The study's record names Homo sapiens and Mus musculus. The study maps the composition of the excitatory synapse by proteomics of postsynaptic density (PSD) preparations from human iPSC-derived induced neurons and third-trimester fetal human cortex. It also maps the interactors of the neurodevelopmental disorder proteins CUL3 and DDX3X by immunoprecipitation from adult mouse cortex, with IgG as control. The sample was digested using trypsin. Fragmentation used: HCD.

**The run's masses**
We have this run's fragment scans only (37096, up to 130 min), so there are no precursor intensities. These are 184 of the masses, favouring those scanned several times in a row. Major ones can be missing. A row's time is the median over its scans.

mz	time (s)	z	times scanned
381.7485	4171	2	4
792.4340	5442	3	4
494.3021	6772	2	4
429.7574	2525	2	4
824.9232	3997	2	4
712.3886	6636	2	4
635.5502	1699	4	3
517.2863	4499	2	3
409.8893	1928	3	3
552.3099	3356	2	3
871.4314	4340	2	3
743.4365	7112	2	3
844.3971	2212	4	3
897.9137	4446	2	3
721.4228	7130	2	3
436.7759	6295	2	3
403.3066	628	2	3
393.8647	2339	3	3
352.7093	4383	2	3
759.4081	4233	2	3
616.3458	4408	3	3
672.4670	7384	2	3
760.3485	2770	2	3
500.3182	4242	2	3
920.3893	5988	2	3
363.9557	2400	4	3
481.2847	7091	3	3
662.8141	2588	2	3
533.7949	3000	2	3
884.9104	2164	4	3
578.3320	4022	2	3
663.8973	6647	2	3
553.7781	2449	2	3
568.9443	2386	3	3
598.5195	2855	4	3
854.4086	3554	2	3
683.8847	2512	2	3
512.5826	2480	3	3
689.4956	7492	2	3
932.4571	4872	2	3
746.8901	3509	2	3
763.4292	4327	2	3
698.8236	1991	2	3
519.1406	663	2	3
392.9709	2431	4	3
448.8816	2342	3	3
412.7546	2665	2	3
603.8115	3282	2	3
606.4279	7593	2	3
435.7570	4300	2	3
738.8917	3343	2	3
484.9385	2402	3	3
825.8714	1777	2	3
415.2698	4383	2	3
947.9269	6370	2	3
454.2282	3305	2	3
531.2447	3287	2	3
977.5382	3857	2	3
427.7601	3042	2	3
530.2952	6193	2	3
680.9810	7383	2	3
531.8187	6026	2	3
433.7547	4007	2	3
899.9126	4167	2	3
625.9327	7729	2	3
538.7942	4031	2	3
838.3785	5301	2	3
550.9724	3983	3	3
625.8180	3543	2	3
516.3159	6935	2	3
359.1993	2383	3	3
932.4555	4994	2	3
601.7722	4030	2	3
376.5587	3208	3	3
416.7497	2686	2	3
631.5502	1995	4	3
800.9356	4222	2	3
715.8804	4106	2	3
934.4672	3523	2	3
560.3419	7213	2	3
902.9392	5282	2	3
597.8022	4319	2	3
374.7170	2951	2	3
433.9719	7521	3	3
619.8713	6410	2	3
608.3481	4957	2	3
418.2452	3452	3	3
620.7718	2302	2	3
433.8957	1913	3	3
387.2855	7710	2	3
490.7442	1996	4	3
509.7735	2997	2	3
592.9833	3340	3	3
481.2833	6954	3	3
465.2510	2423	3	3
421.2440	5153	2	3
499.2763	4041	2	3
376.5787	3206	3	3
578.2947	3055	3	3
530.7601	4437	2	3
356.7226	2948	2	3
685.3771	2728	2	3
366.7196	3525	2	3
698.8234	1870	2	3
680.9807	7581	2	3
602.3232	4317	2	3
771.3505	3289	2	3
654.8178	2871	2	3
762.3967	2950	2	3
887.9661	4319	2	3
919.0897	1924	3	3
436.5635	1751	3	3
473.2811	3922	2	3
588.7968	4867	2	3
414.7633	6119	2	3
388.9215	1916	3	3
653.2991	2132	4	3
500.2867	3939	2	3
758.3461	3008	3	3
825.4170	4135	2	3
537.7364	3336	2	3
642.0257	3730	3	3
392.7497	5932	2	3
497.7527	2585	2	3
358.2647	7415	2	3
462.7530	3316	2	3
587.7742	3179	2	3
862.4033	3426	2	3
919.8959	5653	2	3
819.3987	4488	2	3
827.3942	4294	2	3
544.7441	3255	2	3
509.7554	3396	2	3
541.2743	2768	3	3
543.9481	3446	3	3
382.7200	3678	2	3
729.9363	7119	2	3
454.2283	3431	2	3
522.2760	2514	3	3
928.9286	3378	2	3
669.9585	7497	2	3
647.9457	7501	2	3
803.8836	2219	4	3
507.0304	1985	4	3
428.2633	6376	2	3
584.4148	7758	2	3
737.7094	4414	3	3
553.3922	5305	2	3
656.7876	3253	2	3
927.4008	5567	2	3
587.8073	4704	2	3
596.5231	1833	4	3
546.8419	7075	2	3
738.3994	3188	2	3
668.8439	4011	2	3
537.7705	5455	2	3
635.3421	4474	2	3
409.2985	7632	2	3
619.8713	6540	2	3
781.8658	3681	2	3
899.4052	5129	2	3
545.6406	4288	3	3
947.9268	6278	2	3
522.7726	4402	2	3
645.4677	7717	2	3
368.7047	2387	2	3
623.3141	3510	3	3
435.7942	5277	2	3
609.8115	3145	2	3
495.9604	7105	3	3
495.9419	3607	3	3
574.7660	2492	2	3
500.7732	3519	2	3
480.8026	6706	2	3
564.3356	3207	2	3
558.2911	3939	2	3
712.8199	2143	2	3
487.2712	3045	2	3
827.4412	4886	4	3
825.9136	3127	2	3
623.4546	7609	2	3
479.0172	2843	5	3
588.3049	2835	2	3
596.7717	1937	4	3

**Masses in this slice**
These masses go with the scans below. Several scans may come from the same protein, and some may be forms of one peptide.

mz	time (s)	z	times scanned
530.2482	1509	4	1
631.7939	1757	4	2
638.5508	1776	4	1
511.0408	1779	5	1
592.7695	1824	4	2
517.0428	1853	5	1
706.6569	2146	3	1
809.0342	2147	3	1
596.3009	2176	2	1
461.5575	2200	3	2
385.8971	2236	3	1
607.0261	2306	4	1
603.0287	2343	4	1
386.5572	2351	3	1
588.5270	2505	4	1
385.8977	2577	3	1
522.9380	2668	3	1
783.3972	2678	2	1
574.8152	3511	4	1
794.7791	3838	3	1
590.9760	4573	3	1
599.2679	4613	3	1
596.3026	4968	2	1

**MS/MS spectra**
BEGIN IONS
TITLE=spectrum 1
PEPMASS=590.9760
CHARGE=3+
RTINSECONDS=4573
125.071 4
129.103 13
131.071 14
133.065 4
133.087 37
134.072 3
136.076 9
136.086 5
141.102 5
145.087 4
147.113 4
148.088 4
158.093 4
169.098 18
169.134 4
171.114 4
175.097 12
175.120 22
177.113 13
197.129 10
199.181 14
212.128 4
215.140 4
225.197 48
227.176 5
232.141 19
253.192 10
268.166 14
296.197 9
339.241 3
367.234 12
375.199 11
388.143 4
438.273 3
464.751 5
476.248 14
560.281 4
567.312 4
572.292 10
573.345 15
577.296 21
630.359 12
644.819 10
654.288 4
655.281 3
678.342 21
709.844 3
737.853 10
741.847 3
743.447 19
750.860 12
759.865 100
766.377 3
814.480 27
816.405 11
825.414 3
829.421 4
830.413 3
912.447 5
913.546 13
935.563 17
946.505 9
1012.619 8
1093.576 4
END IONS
Peak assignments:
175.120,y1+
375.199,y3+
476.248,y4+
577.296,y5+
678.342,y6+
825.414,y7+
912.447,y8+
644.819,y11++
759.865,y13++
816.405,y14++
253.192,b2+
946.505,b8+
1093.576,b9+
158.093,y1-NH3+
750.860,y13-H2O++
464.751,b8-H2O++
225.197,a2+
197.129,internal LT-H2O
215.140,internal LT
136.076,Imm-Y
Interpretation: [Delta:H(2)C(2)]-ILTERGYSFTTTAER - 85% or other - 15%
From: Actin, cytoplasmic 1 (Actb, P60710) (or a close relative)

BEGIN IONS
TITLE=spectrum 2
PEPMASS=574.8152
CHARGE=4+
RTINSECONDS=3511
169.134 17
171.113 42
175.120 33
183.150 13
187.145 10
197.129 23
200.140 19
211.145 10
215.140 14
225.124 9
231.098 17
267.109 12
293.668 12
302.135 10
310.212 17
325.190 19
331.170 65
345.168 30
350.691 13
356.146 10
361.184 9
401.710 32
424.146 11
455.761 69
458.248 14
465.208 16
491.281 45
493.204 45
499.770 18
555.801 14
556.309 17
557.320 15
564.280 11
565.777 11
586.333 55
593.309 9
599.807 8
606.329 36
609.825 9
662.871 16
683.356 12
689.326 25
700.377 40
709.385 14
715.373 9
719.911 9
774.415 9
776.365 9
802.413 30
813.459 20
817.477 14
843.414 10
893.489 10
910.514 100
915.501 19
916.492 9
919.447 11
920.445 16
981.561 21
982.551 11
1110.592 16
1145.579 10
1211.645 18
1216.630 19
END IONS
Peak assignments:
175.120,y1+
361.184,y3+
586.333,y5+
293.668,y5++
700.377,y6+
350.691,y6++
813.459,y7+
910.514,y8+
455.761,y8++
981.561,y9+
491.281,y9++
1110.592,y10+
555.801,y10++
1211.645,y11+
606.329,y11++
662.871,y12++
817.477,y15++
709.385,y19+++
171.113,b2+
683.356,y6-NH3+
893.489,y8-NH3+
169.134,internal PV-CO
183.150,internal PL-CO
187.145,internal LT-CO
197.129,internal PV
200.140,internal KA
211.145,internal PL
215.140,internal LT
231.098,internal TE
267.109,internal EH
302.135,internal TEA
310.212,internal PVL
325.190,internal PLN
356.146,internal PEE
493.204,internal PEEH
689.326,internal PEEHPV
Interpretation: VAPEEHPVLLTEAPLNPKAN[Deamidated]R - 98%
From: Actin, cytoplasmic 1 (Actb, P60710) (or a close relative)

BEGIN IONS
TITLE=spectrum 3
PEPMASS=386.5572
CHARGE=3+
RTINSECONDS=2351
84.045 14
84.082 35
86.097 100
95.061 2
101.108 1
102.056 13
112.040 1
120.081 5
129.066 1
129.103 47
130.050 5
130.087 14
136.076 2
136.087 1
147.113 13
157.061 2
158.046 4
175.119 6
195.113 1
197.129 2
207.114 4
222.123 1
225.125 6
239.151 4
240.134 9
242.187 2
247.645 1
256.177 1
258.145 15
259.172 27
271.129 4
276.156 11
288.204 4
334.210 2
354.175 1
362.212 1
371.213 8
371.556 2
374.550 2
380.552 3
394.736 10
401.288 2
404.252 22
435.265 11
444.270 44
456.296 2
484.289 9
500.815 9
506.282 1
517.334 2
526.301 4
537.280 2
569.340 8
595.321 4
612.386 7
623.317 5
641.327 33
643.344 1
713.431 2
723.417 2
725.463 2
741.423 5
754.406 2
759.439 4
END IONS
Peak assignments:
147.113,y1+
276.156,y2+
404.252,y3+
517.334,y4+
259.172,y4++
394.736,y6++
444.270,y7++
500.815,y8++
334.210,y8+++
158.046,b1+
271.129,b2+
526.301,b4+
641.327,b5+
754.406,b6+
506.282,b8++
129.103,y1-H2O+
130.087,y1-NH3+
258.145,y2-H2O+
435.265,y7-H2O++
623.317,b5-H2O+
130.050,a1+
380.552,p-H2O+++
242.187,internal IK
256.177,internal VR
484.289,internal IVRD
84.045,Imm-E-H2O
84.082,Imm-K-NH3
86.097,Imm-L/I
101.108,Imm-K
102.056,Imm-E
Interpretation: [Formyl]-EIVRDIKEK - 90%
From: Actin, cytoplasmic 1 (Actb, P60710) (or a close relative)

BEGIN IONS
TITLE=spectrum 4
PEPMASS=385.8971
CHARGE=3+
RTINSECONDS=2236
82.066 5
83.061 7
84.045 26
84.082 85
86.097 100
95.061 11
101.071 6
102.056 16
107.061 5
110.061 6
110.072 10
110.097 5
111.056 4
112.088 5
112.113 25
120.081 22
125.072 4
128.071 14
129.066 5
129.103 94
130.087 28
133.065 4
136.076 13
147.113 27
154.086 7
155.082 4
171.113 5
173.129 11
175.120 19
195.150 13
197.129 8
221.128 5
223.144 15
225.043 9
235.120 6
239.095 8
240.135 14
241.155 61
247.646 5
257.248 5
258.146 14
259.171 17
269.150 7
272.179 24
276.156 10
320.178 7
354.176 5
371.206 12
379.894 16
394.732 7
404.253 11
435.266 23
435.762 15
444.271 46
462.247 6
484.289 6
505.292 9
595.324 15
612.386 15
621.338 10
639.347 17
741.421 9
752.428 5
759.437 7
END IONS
Against scan 3, this peptide measures about 1.98 Da lighter. Shared peaks include that scan's y1+, y2+, y3+, y4++, y6++ and y7++. Shifted by that mass, divided by the ion's charge: that scan's b2+ to 269.150, b5+ to 639.347, b6+ to 752.428, b8++ to 505.292.
Peak assignments:
147.113,y1+
276.156,y2+
404.253,y3+
259.171,y4++
394.732,y6++
444.271,y7++
269.150,b2+
639.347,b5+
320.178,b5++
752.428,b6+
505.292,b8++
129.103,y1-H2O+
130.087,y1-NH3+
258.146,y2-H2O+
435.266,y7-H2O++
435.762,y7-NH3++
621.338,b5-H2O+
128.071,a1+
241.155,a2+
379.894,p-H2O+++
371.206,internal VRD
484.289,internal IVRD
84.045,Imm-E-H2O
84.082,Imm-K-NH3
86.097,Imm-L/I
102.056,Imm-E
112.088,Imm-R-NH3
Interpretation: [Delta:H(2)C(2)]-EIVRDIKEK - 85% or other - 15%
From: Actin, cytoplasmic 1 (Actb, P60710) (or a close relative)

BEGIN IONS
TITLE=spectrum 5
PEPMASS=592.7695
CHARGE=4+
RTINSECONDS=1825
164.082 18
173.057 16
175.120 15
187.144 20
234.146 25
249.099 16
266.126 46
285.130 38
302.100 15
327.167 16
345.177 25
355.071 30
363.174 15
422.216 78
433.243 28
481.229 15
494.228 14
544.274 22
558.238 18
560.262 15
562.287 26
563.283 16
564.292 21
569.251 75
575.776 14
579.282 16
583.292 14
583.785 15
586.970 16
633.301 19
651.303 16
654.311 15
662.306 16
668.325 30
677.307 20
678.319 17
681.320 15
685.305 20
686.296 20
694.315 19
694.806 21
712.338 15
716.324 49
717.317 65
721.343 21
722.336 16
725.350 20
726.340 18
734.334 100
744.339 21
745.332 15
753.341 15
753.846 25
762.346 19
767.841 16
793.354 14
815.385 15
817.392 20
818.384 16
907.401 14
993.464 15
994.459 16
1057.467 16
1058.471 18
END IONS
Peak assignments:
234.146,y2+
433.243,y4+
562.287,y5+
677.307,y6+
734.334,y7+
266.126,b2+
422.216,b4+
569.251,b5+
285.130,b5++
668.325,b6+
725.350,b7+
363.174,b7++
767.841,b14++
817.392,b15++
345.177,y3-NH3+
544.274,y5-H2O+
716.324,y7-H2O+
717.317,y7-NH3+
815.385,y8-H2O+
249.099,b2-NH3+
651.303,b6-NH3+
1058.471,b20-H2O++
173.057,internal GD
302.100,internal GDE
494.228,internal KDSY
Interpretation: HQGVM[Oxidation]VGMGQKDSYVGDEAQSK isolated at M+1 - 45% or HQGVM[Oxidation]VGMGQ[Deamidated]KDSYVGDEAQSK - 35% or other - 20%
A deamidated peptide is hard to tell from a heavier isotope of the unmodified one.
From: Actin, cytoplasmic 1 (Actb, P60710) (or a close relative)

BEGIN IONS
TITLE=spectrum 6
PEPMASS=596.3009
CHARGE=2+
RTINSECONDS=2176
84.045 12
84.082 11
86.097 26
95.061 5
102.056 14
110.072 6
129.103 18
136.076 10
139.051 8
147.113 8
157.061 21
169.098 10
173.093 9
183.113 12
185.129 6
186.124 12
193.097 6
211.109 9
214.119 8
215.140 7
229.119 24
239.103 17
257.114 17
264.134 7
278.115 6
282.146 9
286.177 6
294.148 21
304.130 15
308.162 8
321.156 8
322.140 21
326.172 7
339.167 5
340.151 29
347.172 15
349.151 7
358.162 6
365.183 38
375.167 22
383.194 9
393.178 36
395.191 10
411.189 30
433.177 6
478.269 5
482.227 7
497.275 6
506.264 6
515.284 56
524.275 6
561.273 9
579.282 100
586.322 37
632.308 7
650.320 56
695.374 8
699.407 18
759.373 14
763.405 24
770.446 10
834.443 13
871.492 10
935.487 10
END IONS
Peak assignments:
147.113,y1+
294.148,y2+
482.227,y4+
579.282,y5+
650.320,y6+
763.405,y7+
834.443,y8+
935.487,y9+
257.114,b2+
358.162,b3+
129.103,y1-H2O+
515.284,y5-CH4SO+
561.273,y5-H2O+
586.322,y6-CH4SO+
632.308,y6-H2O+
699.407,y7-CH4SO+
770.446,y8-CH4SO+
871.492,y9-CH4SO+
239.103,b2-H2O+
340.151,b3-H2O+
411.189,b4-H2O+
524.275,b5-H2O+
229.119,a2+
169.098,internal AP
173.093,internal TA
185.129,internal AL
286.177,internal TAL
433.177,internal PSTM[Oxidation]
84.045,Imm-E-H2O
84.082,Imm-K-NH3
86.097,Imm-L/I
102.056,Imm-E
Interpretation: [Formyl]-EVTALAPSTM[Oxidation]K - 65% or other - 35%
From: a variant or close relative of Actin, cytoplasmic 1 (Actb, P60710), if the peptide is right

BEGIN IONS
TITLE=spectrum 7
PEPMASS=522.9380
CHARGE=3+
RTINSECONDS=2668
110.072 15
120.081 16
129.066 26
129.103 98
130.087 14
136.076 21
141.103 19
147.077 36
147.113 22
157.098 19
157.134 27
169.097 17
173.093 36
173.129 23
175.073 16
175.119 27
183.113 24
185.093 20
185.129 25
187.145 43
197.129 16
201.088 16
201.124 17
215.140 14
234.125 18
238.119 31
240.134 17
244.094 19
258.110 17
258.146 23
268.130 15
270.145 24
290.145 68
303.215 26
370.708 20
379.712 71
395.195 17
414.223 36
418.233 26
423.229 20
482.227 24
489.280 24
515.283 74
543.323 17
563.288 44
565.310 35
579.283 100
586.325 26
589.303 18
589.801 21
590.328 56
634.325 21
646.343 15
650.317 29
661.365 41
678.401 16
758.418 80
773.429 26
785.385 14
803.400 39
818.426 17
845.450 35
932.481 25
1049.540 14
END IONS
Peak assignments:
147.113,y1+
303.215,y2+
565.310,y4+
678.401,y5+
1049.540,y8+
589.303,y9++
175.073,b2+
129.103,y1-H2O+
130.087,y1-NH3+
661.365,y5-NH3+
258.110,b3-H2O+
147.077,a2+
120.081,Imm-F
589.801,y9++ isotope
Interpretation: SSTIQDQQLFDRK isolated at M+1 - 85% or other - 15%
From: Actin-binding protein WASF1 (Wasf1, Q8R5H6)
Likely also present: LSSPATLNSR [z=2] - y1+ 175.119, b2+ 201.124, y4+ 489.280, y5+ 590.328, y7+ 758.418, y8+ 845.450, y9+ 932.481

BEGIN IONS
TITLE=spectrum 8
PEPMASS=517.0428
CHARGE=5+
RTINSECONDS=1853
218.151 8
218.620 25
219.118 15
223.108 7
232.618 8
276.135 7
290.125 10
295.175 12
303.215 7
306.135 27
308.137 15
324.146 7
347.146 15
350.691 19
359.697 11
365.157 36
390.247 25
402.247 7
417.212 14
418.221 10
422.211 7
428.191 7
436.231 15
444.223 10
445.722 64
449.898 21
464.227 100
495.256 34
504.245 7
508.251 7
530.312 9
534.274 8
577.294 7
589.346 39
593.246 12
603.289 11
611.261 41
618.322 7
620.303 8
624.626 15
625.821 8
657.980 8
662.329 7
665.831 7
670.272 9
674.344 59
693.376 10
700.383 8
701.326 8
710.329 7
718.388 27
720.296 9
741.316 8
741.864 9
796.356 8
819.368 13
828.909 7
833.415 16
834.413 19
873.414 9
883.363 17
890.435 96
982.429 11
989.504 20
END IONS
Peak assignments:
303.215,y2+
390.247,y3+
589.346,y5+
295.175,y5++
718.388,y6+
359.697,y6++
833.415,y7+
417.212,y7++
890.435,y8+
445.722,y8++
989.504,y9+
495.256,y9++
620.303,y11++
741.864,y13++
834.413,y15++
624.626,y17+++
308.137,b2+
365.157,b3+
464.227,b4+
232.618,b4++
611.261,b5+
306.135,b5++
710.329,b6+
350.691,y6-H2O++
873.414,y8-NH3+
290.125,b2-H2O+
347.146,b3-H2O+
593.246,b5-H2O+
436.231,a4+
504.245,p-CH4SO^5
Interpretation: [Acetyl]-HQGVM[Oxidation]VGM[Oxidation]GQKDSYVGDEAQSKR - 99%
From: Actin, cytoplasmic 1 (Actb, P60710) (or a close relative)

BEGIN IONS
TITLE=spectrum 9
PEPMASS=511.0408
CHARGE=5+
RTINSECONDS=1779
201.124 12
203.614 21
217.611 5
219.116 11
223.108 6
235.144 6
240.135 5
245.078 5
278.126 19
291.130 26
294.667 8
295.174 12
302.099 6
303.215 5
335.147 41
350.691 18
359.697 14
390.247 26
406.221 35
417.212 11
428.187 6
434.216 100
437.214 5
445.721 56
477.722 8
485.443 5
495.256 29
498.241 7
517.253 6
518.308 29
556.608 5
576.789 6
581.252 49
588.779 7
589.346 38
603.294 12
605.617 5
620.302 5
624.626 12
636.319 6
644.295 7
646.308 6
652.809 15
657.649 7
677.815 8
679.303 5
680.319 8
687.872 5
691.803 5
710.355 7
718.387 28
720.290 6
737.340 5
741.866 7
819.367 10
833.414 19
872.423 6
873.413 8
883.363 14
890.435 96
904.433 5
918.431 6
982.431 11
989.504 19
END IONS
Relative to scan 8, this peptide measures about 30.01 Da lighter. Recurring here: that scan's y7++, y8+, y8++, y9+, y9++, y11++, y13++ and y17+++. Shifted by that mass, divided by the ion's charge: scan 8's b5+ to 581.252, b5++ to 291.130, b6+ to 680.319.
Peak assignments:
303.215,y2+
390.247,y3+
518.308,y4+
589.346,y5+
295.174,y5++
718.387,y6+
359.697,y6++
240.135,y6+++
833.414,y7+
417.212,y7++
890.435,y8+
445.721,y8++
989.504,y9+
495.256,y9++
576.789,y10++
620.302,y11++
677.815,y12++
741.866,y13++
556.608,y15+++
605.617,y16+++
624.626,y17+++
657.649,y18+++
581.252,b5+
291.130,b5++
680.319,b6+
737.340,b7+
350.691,y6-H2O++
872.423,y8-H2O+
873.413,y8-NH3+
691.803,b13-NH3++
498.241,p-CH4SO^5
245.078,internal DE
302.099,internal GDE
Interpretation: [Formyl]-HQGVMVGM[Oxidation]GQKDSYVGDEAQSKR - 85% or other - 15%
From: Actin, cytoplasmic 1 (Actb, P60710) (or a close relative)

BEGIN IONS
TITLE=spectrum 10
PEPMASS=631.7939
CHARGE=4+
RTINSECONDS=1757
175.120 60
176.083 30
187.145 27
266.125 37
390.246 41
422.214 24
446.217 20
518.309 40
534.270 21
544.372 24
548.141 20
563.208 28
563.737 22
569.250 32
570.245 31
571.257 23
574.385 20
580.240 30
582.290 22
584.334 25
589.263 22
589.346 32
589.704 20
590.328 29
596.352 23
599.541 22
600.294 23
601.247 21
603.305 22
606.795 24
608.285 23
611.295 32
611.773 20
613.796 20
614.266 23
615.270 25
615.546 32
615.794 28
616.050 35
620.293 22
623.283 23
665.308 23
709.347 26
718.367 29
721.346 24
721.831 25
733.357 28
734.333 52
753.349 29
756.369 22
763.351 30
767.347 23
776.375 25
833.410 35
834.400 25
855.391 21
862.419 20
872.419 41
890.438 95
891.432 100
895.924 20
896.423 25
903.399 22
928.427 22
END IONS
Peak assignments:
175.120,y1+
390.246,y3+
518.309,y4+
589.346,y5+
833.410,y7+
890.438,y8+
620.293,y11++
834.400,y15++
600.294,y16+++
928.427,y17++
753.349,y21+++
266.125,b2+
422.214,b4+
569.250,b5+
903.399,b17++
872.419,y8-H2O+
611.295,y11-H2O++
733.357,y13-NH3++
615.546,p-CH4SO++++
615.794,p-CH4SO++++ isotope
616.050,p-CH4SO++++ 2nd isotope
Interpretation: HQGVM[Oxidation]VGMGQKDSYVGDEAQSKR isolated at M+1 - 75% or HQGVM[Oxidation]VGMGQ[Deamidated]KDSYVGDEAQSKR - 5% or other - 20%
From: Actin, cytoplasmic 1 (Actb, P60710) (or a close relative), if the peptide is right

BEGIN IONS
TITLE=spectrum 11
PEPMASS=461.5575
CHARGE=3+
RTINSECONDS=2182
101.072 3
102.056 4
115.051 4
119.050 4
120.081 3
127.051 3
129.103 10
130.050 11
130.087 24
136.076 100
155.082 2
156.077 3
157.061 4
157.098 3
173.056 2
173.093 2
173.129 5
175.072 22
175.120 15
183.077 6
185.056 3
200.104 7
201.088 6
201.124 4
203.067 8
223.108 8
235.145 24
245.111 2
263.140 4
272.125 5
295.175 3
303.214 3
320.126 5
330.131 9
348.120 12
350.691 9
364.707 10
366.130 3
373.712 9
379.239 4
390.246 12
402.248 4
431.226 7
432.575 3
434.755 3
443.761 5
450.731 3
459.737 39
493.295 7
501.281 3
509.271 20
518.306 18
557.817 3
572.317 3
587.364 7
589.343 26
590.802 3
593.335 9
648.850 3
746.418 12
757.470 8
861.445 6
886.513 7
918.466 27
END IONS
Peak assignments:
175.120,y1+
303.214,y2+
390.246,y3+
746.418,y6+
373.712,y6++
861.445,y7+
431.226,y7++
918.466,y8+
459.737,y8++
509.271,y9++
590.802,y10++
203.067,b2+
366.130,b3+
364.707,y6-H2O++
450.731,y8-H2O++
185.056,b2-H2O+
348.120,b3-H2O+
175.072,a2+
173.056,internal GD
136.076,Imm-Y
Interpretation: DSYVGDEARSKR - 90%
From: a variant or close relative of Actin, cytoplasmic 1 (Actb, P60710)

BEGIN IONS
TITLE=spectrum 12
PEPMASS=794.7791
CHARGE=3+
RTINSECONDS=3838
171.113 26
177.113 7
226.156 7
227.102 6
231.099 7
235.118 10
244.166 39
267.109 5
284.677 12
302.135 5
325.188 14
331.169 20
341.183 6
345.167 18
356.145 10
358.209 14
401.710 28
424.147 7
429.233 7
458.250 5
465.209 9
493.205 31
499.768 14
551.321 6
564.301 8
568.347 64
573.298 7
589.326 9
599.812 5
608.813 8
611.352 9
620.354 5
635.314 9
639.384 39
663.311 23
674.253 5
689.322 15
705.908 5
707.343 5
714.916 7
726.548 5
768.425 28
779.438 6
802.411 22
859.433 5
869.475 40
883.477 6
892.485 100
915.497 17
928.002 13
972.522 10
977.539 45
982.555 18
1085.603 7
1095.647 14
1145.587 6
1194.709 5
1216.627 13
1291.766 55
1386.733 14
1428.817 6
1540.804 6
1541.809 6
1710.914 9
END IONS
Peak assignments:
171.113,b2+
663.311,b6+
859.433,b8+
972.522,b9+
1085.603,b10+
1386.733,b13+
1710.914,b16+
589.326,y10-NH3++
635.314,a6+
Interpretation: VAPEEHPVLLTEAPLNPKRNR isolated at M+2 - 80% or other - 20%
From: a variant or close relative of Actin, cytoplasmic 1 (Actb, P60710), if the peptide is right

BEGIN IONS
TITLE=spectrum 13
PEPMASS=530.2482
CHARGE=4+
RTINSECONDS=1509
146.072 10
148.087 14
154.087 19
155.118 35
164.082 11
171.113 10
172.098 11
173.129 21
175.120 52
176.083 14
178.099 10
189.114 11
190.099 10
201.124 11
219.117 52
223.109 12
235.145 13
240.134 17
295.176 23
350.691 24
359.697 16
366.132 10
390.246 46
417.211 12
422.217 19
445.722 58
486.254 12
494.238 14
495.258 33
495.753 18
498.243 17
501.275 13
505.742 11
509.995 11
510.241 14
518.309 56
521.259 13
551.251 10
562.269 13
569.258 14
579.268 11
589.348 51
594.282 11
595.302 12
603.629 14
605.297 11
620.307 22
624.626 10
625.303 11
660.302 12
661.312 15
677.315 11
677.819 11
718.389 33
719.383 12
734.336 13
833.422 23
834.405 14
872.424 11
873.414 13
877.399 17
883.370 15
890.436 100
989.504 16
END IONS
Compared with scan 9, the neutral mass is about 433.20 Da lighter. The peaks in common include scan 9's y7++, y8+, y8++, y9+, y9++, y11++, y12++ and y17+++.
Peak assignments:
175.120,y1+
390.246,y3+
518.309,y4+
589.348,y5+
295.176,y5++
718.389,y6+
359.697,y6++
240.134,y6+++
833.422,y7+
417.211,y7++
890.436,y8+
445.722,y8++
989.504,y9+
495.258,y9++
620.307,y11++
677.819,y12++
834.405,y15++
624.626,y17+++
501.275,y4-NH3+
350.691,y6-H2O++
872.424,y8-H2O+
873.414,y8-NH3+
486.254,y9-H2O++
219.117,a2+
366.132,internal DSY
Interpretation: M[Oxidation]VGM[Oxidation]GQKDSYVGDEAQSKR - 99%
From: Actin, cytoplasmic 1 (Actb, P60710) (or a close relative)

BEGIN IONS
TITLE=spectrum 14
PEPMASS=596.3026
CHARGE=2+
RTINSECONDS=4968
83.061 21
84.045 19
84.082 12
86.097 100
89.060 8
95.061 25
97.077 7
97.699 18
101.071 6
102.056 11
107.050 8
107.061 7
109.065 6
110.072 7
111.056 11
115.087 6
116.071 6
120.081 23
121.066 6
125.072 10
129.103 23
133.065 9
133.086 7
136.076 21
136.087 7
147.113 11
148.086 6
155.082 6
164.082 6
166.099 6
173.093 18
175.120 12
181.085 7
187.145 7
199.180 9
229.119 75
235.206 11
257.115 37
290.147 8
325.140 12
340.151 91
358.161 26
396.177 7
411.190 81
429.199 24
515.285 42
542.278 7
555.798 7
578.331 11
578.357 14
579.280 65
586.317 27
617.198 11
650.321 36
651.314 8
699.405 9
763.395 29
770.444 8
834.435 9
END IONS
Peak assignments:
147.113,y1+
579.280,y5+
290.147,y5++
650.321,y6+
763.395,y7+
834.435,y8+
257.115,b2+
358.161,b3+
429.199,b4+
542.278,b5+
129.103,y1-H2O+
515.285,y5-CH4SO+
586.317,y6-CH4SO+
699.405,y7-CH4SO+
770.444,y8-CH4SO+
340.151,b3-H2O+
411.190,b4-H2O+
229.119,a2+
155.082,internal TA-H2O
173.093,internal TA
84.045,Imm-E-H2O
84.082,Imm-K-NH3
86.097,Imm-L/I
102.056,Imm-E
Interpretation: [Formyl]-EVTALAPSTM[Oxidation]K - 85% or other - 15%
From: a variant or close relative of Actin, cytoplasmic 1 (Actb, P60710)

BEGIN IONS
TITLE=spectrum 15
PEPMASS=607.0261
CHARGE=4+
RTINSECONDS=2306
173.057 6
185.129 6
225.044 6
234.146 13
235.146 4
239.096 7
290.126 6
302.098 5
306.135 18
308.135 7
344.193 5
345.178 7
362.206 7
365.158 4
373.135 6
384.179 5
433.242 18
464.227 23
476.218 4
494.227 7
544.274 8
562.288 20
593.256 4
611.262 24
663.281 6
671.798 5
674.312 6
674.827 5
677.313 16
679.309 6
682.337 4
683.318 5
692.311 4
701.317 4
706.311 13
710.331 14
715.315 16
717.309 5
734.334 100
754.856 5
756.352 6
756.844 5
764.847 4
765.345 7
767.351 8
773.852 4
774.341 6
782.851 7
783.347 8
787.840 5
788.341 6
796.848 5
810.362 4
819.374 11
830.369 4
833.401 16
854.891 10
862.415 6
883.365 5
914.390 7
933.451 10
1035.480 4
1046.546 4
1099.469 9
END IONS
Compared with scan 8, this peptide measures about 156.10 Da lighter. Recurring here: scan 8's b2+, b3+, b4+, b5+, b5++ and b6+. Moved by the same mass: scan 8's y3+ to 234.146 (y2+ here), y5+ to 433.242 (y4+ here), y6+ to 562.288 (y5+ here), y7+ to 677.313 (y6+ here), y8+ to 734.334 (y7+ here).
Peak assignments:
234.146,y2+
362.206,y3+
433.242,y4+
562.288,y5+
677.313,y6+
734.334,y7+
833.401,y8+
756.352,y14++
308.135,b2+
365.158,b3+
464.227,b4+
611.262,b5+
306.135,b5++
710.331,b6+
767.351,b7+
384.179,b7++
914.390,b8+
1099.469,b10+
671.798,b12++
715.315,b13++
796.848,b14++
344.193,y3-H2O+
345.178,y3-NH3+
544.274,y5-H2O+
717.309,y7-NH3+
290.126,b2-H2O+
593.256,b5-H2O+
663.281,b12-NH3++
706.311,b13-H2O++
787.840,b14-H2O++
788.341,b14-NH3++
682.337,a6+
173.057,internal GD
302.098,internal GDE
373.135,internal GDEA
494.227,internal KDSY
235.146,y2+ isotope
Interpretation: [Acetyl]-HQGVM[Oxidation]VGM[Oxidation]GQKDSYVGDEAQSK - 99%
From: Actin, cytoplasmic 1 (Actb, P60710) (or a close relative)

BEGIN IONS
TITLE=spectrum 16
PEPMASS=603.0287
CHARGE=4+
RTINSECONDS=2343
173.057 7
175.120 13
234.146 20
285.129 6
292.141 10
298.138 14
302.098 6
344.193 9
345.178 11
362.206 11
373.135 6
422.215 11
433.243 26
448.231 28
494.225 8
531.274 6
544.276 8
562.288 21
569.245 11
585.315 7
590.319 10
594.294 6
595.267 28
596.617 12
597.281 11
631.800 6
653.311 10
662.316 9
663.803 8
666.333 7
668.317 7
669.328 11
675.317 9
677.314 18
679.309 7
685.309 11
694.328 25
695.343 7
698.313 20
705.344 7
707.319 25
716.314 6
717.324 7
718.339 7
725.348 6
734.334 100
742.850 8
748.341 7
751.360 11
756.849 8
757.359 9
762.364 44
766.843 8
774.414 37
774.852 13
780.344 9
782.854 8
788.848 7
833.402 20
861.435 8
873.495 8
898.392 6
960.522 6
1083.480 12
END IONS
Against scan 15, the neutral mass is about 15.99 Da lighter. The peaks in common include that scan's y2+, y3+, y4+, y5+, y6+, y7+ and y8+. Moved by the same mass, divided by the ion's charge: scan 15's b5+ to 595.267, b5++ to 298.138, b6+ to 694.328, b7+ to 751.360, b8+ to 898.392.
Peak assignments:
234.146,y2+
362.206,y3+
433.243,y4+
562.288,y5+
677.314,y6+
734.334,y7+
833.402,y8+
595.267,b5+
298.138,b5++
694.328,b6+
751.360,b7+
898.392,b8+
1083.480,b10+
663.803,b12++
707.319,b13++
788.848,b14++
344.193,y3-H2O+
345.178,y3-NH3+
544.276,y5-H2O+
597.281,b11-H2O++
698.313,b13-H2O++
780.344,b14-NH3++
173.057,internal GD
302.098,internal GDE
373.135,internal GDEA
494.225,internal KDSY
Interpretation: [Acetyl]-HQGVMVGM[Oxidation]GQKDSYVGDEAQSK - 99%
From: Actin, cytoplasmic 1 (Actb, P60710) (or a close relative)

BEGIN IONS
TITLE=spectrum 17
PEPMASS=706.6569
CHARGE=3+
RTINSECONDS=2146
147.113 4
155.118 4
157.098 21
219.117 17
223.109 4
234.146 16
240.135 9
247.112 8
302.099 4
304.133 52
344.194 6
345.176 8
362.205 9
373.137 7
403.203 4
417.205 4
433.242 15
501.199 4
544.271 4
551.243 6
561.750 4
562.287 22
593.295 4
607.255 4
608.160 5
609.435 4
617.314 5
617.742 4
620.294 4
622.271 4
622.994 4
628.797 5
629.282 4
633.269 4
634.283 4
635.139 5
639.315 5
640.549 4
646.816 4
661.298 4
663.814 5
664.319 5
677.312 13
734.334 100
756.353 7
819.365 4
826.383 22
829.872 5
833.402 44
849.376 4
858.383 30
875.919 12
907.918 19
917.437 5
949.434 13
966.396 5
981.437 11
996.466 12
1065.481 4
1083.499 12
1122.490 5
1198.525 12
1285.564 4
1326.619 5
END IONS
Compared with scan 9, this peptide measures about 433.22 Da lighter. Recurring here: that scan's y7+, y7++ and y11++.
Peak assignments:
833.402,y7+
417.205,y7++
620.294,y11++
907.918,y16++
247.112,b2+
304.133,b3+
966.396,b9+
1285.564,b12+
875.919,y16-CH4SO++
240.135,b3-CH4SO+
634.283,b12-H2O++
219.117,a2+
302.099,internal GDE
344.194,internal QSK
373.137,internal GDEA
Interpretation: M[Oxidation]VGM[Oxidation]GQKDSYVGDEAQSKR - 55% or other - 45%
From: Actin, cytoplasmic 1 (Actb, P60710) (or a close relative), if the peptide is right

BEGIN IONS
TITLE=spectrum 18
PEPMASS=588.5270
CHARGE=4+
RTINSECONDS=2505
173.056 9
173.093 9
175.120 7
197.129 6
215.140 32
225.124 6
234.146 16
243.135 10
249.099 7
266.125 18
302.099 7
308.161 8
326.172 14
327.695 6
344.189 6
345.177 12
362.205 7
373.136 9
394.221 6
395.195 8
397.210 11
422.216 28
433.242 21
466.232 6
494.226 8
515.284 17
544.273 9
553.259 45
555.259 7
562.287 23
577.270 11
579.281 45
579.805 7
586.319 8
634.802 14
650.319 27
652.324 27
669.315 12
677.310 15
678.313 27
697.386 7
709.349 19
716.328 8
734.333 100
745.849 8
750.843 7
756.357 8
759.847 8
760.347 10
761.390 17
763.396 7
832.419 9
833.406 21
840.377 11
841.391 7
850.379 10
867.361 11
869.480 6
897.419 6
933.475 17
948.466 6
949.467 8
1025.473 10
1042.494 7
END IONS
Against scan 16, this peptide measures about 58.01 Da lighter. The peaks in common include that scan's y2+, y3+, y4+, y5+, y6+, y7+ and y8+. Moved by the same mass, divided by the ion's charge: that scan's b8+ to 840.377, b10+ to 1025.473, b12++ to 634.802, b13++ to 678.313, b14++ to 759.847.
Peak assignments:
234.146,y2+
362.205,y3+
433.242,y4+
562.287,y5+
677.310,y6+
734.333,y7+
833.406,y8+
756.357,y14++
850.379,y16++
266.125,b2+
422.216,b4+
553.259,b5+
652.324,b6+
709.349,b7+
840.377,b8+
897.419,b9+
1025.473,b10+
634.802,b12++
678.313,b13++
759.847,b14++
344.189,y3-H2O+
345.177,y3-NH3+
173.093,y3-NH3++
544.273,y5-H2O+
716.328,y7-H2O+
841.391,y16-H2O++
249.099,b2-NH3+
669.315,b13-H2O++
750.843,b14-H2O++
394.221,a4+
173.056,internal GD
302.099,internal GDE
373.136,internal GDEA
494.226,internal KDSY
760.347,b14++ isotope
Interpretation: HQGVMVGMGQKDSYVGDEAQSK - 99%
From: Actin, cytoplasmic 1 (Actb, P60710) (or a close relative)

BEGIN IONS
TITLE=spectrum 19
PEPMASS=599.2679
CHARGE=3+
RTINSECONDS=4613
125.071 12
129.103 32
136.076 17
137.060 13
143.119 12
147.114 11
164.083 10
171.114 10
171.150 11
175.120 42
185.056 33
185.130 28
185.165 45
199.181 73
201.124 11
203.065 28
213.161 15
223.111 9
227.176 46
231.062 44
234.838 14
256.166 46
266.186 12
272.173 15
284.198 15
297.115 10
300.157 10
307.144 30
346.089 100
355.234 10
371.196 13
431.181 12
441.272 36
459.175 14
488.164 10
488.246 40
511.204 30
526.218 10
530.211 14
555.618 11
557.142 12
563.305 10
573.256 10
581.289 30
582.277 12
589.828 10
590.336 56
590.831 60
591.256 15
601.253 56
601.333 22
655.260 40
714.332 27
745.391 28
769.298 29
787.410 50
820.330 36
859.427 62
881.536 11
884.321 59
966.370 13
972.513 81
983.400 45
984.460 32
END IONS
Peak assignments:
147.114,y1+
307.144,y2+
511.204,y4+
655.260,y6+
769.298,y7+
884.321,y8+
983.400,y9+
231.062,b2+
346.089,b3+
459.175,b4+
530.211,b5+
601.253,b6+
714.332,b7+
129.103,y1-H2O+
591.256,y6-CH4SO+
820.330,y8-CH4SO+
966.370,y9-NH3+
203.065,a2+
431.181,a4+
573.256,a6+
256.166,internal IAA
284.198,internal ALV
300.157,internal DIA
355.234,internal AALV
371.196,internal DIAA
Interpretation: DDDIAALVVDNGSGM[Oxidation]C[Carbamidomethyl]K - 99%
From: Actin, cytoplasmic 1 (Actb, P60710)

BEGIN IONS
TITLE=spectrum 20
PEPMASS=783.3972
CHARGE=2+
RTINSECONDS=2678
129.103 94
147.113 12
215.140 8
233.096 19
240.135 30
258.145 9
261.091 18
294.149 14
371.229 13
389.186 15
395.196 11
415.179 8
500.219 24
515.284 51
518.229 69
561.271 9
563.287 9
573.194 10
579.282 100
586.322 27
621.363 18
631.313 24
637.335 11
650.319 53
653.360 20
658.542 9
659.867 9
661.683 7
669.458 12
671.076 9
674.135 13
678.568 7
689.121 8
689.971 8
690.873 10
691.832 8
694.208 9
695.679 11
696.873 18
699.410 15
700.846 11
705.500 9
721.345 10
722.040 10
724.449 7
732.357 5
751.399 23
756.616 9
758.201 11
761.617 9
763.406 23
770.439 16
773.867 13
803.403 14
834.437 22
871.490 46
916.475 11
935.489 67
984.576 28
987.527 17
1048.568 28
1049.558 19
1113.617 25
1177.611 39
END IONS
Peak assignments:
147.113,y1+
294.149,y2+
395.196,y3+
579.282,y5+
650.319,y6+
763.406,y7+
834.437,y8+
935.489,y9+
1048.568,y10+
1177.611,y11+
653.360,y12++
261.091,b2+
389.186,b3+
518.229,b4+
631.313,b5+
732.357,b6+
803.403,b7+
916.475,b8+
987.527,b9+
129.103,y1-H2O+
515.284,y5-CH4SO+
561.271,y5-H2O+
586.322,y6-CH4SO+
699.410,y7-CH4SO+
770.439,y8-CH4SO+
871.490,y9-CH4SO+
984.576,y10-CH4SO+
1113.617,y11-CH4SO+
621.363,y12-CH4SO++
500.219,b4-H2O+
233.096,a2+
751.399,p-CH4SO++
215.140,internal IT
258.145,internal Q[Deamidated]K
371.229,internal KEI
Interpretation: MQ[Deamidated]KEITALAPSTM[Oxidation]K - 90%
From: Actin, cytoplasmic 1 (Actb, P60710) (or a close relative)

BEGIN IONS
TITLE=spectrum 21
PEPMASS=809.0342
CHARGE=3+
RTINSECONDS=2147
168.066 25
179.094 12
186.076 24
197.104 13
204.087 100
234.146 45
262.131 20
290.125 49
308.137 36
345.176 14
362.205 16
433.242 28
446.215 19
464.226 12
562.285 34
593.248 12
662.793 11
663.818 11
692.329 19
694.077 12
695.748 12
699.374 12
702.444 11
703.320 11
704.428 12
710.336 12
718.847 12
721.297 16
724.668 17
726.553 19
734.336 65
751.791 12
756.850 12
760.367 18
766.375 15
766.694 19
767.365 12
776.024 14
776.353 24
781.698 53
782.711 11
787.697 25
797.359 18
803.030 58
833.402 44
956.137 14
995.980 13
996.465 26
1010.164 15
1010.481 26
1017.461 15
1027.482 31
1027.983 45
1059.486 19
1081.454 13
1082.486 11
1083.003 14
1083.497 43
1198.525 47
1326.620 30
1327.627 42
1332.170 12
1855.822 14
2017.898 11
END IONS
Same neutral mass as scan 15, in a different charge state, but 3 min earlier. Recurring here: scan 15's b4+, b6+, y2+, y3+, y4+, y5+, y7+ and y8+.
Peak assignments:
234.146,y2+
362.205,y3+
433.242,y4+
562.285,y5+
734.336,y7+
833.402,y8+
996.465,y9+
1083.497,y10+
1198.525,y11+
1326.620,y12+
663.818,y12++
1059.486,y20++
308.137,b2+
464.226,b4+
710.336,b6+
345.176,y3-NH3+
718.847,y13-H2O++
1027.482,y20-CH4SO++
290.125,b2-H2O+
446.215,b4-H2O+
593.248,b5-H2O+
692.329,b6-H2O+
1081.454,b10-H2O+
662.793,b12-H2O++
787.697,p-CH4SO+++
803.030,p-H2O+++
1027.983,y20-CH4SO++ isotope
1327.627,y12+ isotope
Interpretation: [Acetyl]-HQGVM[Oxidation]VGM[Oxidation]GQKDSYVGDEAQSK - 99%
From: Actin, cytoplasmic 1 (Actb, P60710) (or a close relative)

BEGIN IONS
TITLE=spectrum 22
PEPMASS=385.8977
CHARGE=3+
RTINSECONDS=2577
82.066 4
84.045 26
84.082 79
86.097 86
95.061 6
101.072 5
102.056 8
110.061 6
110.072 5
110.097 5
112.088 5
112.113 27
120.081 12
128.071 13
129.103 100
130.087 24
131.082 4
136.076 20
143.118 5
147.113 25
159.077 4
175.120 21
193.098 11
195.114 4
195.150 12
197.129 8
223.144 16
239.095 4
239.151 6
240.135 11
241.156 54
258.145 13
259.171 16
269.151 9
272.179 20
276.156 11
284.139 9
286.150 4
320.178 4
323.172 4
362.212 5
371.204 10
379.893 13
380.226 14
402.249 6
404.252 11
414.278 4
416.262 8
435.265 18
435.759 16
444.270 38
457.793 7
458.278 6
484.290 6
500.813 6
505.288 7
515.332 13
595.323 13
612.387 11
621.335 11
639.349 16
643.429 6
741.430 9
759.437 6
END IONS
Same precursor as scan 4, but 6 min later. Recurring here: that scan's b5+, b5++, b8++, y1+, y2+, y3+, y4++ and y7++.
Peak assignments:
147.113,y1+
276.156,y2+
404.252,y3+
259.171,y4++
444.270,y7++
500.813,y8++
269.151,b2+
639.349,b5+
320.178,b5++
505.288,b8++
129.103,y1-H2O+
130.087,y1-NH3+
258.145,y2-H2O+
435.265,y7-H2O++
435.759,y7-NH3++
621.335,b5-H2O+
128.071,a1+
241.156,a2+
379.893,p-H2O+++
380.226,p-NH3+++
371.204,internal VRD
484.290,internal IVRD
84.045,Imm-E-H2O
84.082,Imm-K-NH3
86.097,Imm-L/I
102.056,Imm-E
112.088,Imm-R-NH3
Interpretation: [Delta:H(2)C(2)]-EIVRDIKEK - 90%
From: Actin, cytoplasmic 1 (Actb, P60710) (or a close relative)

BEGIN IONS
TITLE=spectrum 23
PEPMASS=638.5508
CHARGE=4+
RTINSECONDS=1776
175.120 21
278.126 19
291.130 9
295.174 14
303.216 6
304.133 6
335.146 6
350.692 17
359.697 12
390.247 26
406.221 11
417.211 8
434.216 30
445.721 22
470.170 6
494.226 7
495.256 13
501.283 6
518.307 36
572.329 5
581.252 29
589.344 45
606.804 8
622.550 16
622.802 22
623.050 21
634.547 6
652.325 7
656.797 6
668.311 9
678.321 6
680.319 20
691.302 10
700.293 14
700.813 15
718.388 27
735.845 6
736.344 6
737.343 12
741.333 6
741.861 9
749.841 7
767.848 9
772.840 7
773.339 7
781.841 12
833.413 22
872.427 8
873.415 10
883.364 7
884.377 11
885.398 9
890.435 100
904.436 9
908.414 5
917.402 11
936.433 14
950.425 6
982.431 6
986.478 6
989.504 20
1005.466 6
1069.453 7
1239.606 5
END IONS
Same neutral mass as scan 9, at another charge and at about the same time. The peaks in common include that scan's y6++, y7+, y7++, y8+, y8++, y9+, y9++ and y13++.
Peak assignments:
175.120,y1+
303.216,y2+
390.247,y3+
518.307,y4+
589.344,y5+
295.174,y5++
718.388,y6+
359.697,y6++
833.413,y7+
417.211,y7++
890.435,y8+
445.721,y8++
989.504,y9+
495.256,y9++
1239.606,y11+
741.861,y13++
936.433,y17++
581.252,b5+
291.130,b5++
680.319,b6+
737.343,b7+
884.377,b8+
1069.453,b10+
656.797,b12++
781.841,b14++
917.402,b17++
501.283,y4-NH3+
350.692,y6-H2O++
872.427,y8-H2O+
873.415,y8-NH3+
904.436,y17-CH4SO++
1005.466,b10-CH4SO+
691.302,b13-H2O++
772.840,b14-H2O++
652.325,a6+
622.550,p-CH4SO++++
304.133,internal VGM[Oxidation]
494.226,internal KDSY
622.802,p-CH4SO++++ isotope
623.050,p-CH4SO++++ 2nd isotope
773.339,b14-H2O++ isotope
Interpretation: [Formyl]-HQGVMVGM[Oxidation]GQKDSYVGDEAQSKR - 85% or other - 15%
From: Actin, cytoplasmic 1 (Actb, P60710) (or a close relative)

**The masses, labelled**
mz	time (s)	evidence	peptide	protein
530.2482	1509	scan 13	M[Oxidation]VGM[Oxidation]GQKDSYVGDEAQSKR	Actb (or a close relative)
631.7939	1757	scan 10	HQGVM[Oxidation]VGMGQKDSYVGDEAQSKR isolated at M+1 (uncertain)	Actb (or a close relative), if the peptide is right
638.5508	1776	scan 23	[Formyl]-HQGVMVGM[Oxidation]GQKDSYVGDEAQSKR	Actb (or a close relative)
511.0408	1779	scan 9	[Formyl]-HQGVMVGM[Oxidation]GQKDSYVGDEAQSKR	Actb (or a close relative)
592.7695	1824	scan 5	HQGVM[Oxidation]VGMGQKDSYVGDEAQSK isolated at M+1 (uncertain)	Actb (or a close relative)
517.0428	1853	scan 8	[Acetyl]-HQGVM[Oxidation]VGM[Oxidation]GQKDSYVGDEAQSKR	Actb (or a close relative)
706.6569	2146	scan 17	M[Oxidation]VGM[Oxidation]GQKDSYVGDEAQSKR (uncertain)	Actb (or a close relative), if the peptide is right
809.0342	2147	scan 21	[Acetyl]-HQGVM[Oxidation]VGM[Oxidation]GQKDSYVGDEAQSK	Actb (or a close relative)
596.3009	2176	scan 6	[Formyl]-EVTALAPSTM[Oxidation]K (uncertain)	a variant or close relative of Actb, if the peptide is right
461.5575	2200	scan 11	DSYVGDEARSKR	a variant or close relative of Actb
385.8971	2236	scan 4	[Delta:H(2)C(2)]-EIVRDIKEK	Actb (or a close relative)
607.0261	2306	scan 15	[Acetyl]-HQGVM[Oxidation]VGM[Oxidation]GQKDSYVGDEAQSK	Actb (or a close relative)
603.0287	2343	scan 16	[Acetyl]-HQGVMVGM[Oxidation]GQKDSYVGDEAQSK	Actb (or a close relative)
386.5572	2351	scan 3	[Formyl]-EIVRDIKEK	Actb (or a close relative)
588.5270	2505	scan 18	HQGVMVGMGQKDSYVGDEAQSK	Actb (or a close relative)
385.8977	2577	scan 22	[Delta:H(2)C(2)]-EIVRDIKEK	Actb (or a close relative)
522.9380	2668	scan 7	SSTIQDQQLFDRK isolated at M+1	Wasf1
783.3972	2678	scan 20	MQ[Deamidated]KEITALAPSTM[Oxidation]K	Actb (or a close relative)
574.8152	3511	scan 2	VAPEEHPVLLTEAPLNPKAN[Deamidated]R	Actb (or a close relative)
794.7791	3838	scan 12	VAPEEHPVLLTEAPLNPKRNR isolated at M+2 (uncertain)	a variant or close relative of Actb, if the peptide is right
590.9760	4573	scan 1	[Delta:H(2)C(2)]-ILTERGYSFTTTAER	Actb (or a close relative)
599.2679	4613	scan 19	DDDIAALVVDNGSGM[Oxidation]C[Carbamidomethyl]K	Actb
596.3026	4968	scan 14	[Formyl]-EVTALAPSTM[Oxidation]K	a variant or close relative of Actb

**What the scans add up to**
- Scans 1, 2, 3, 4, 5, 8, 9, 11, 13, 14, 15, 16, 18, 19, 20, 21, 22 and 23: 10 peptides of Actin, cytoplasmic 1 (Actb, P60710) or of its close relatives. Scans 6, 10, 12 and 17 may belong here too.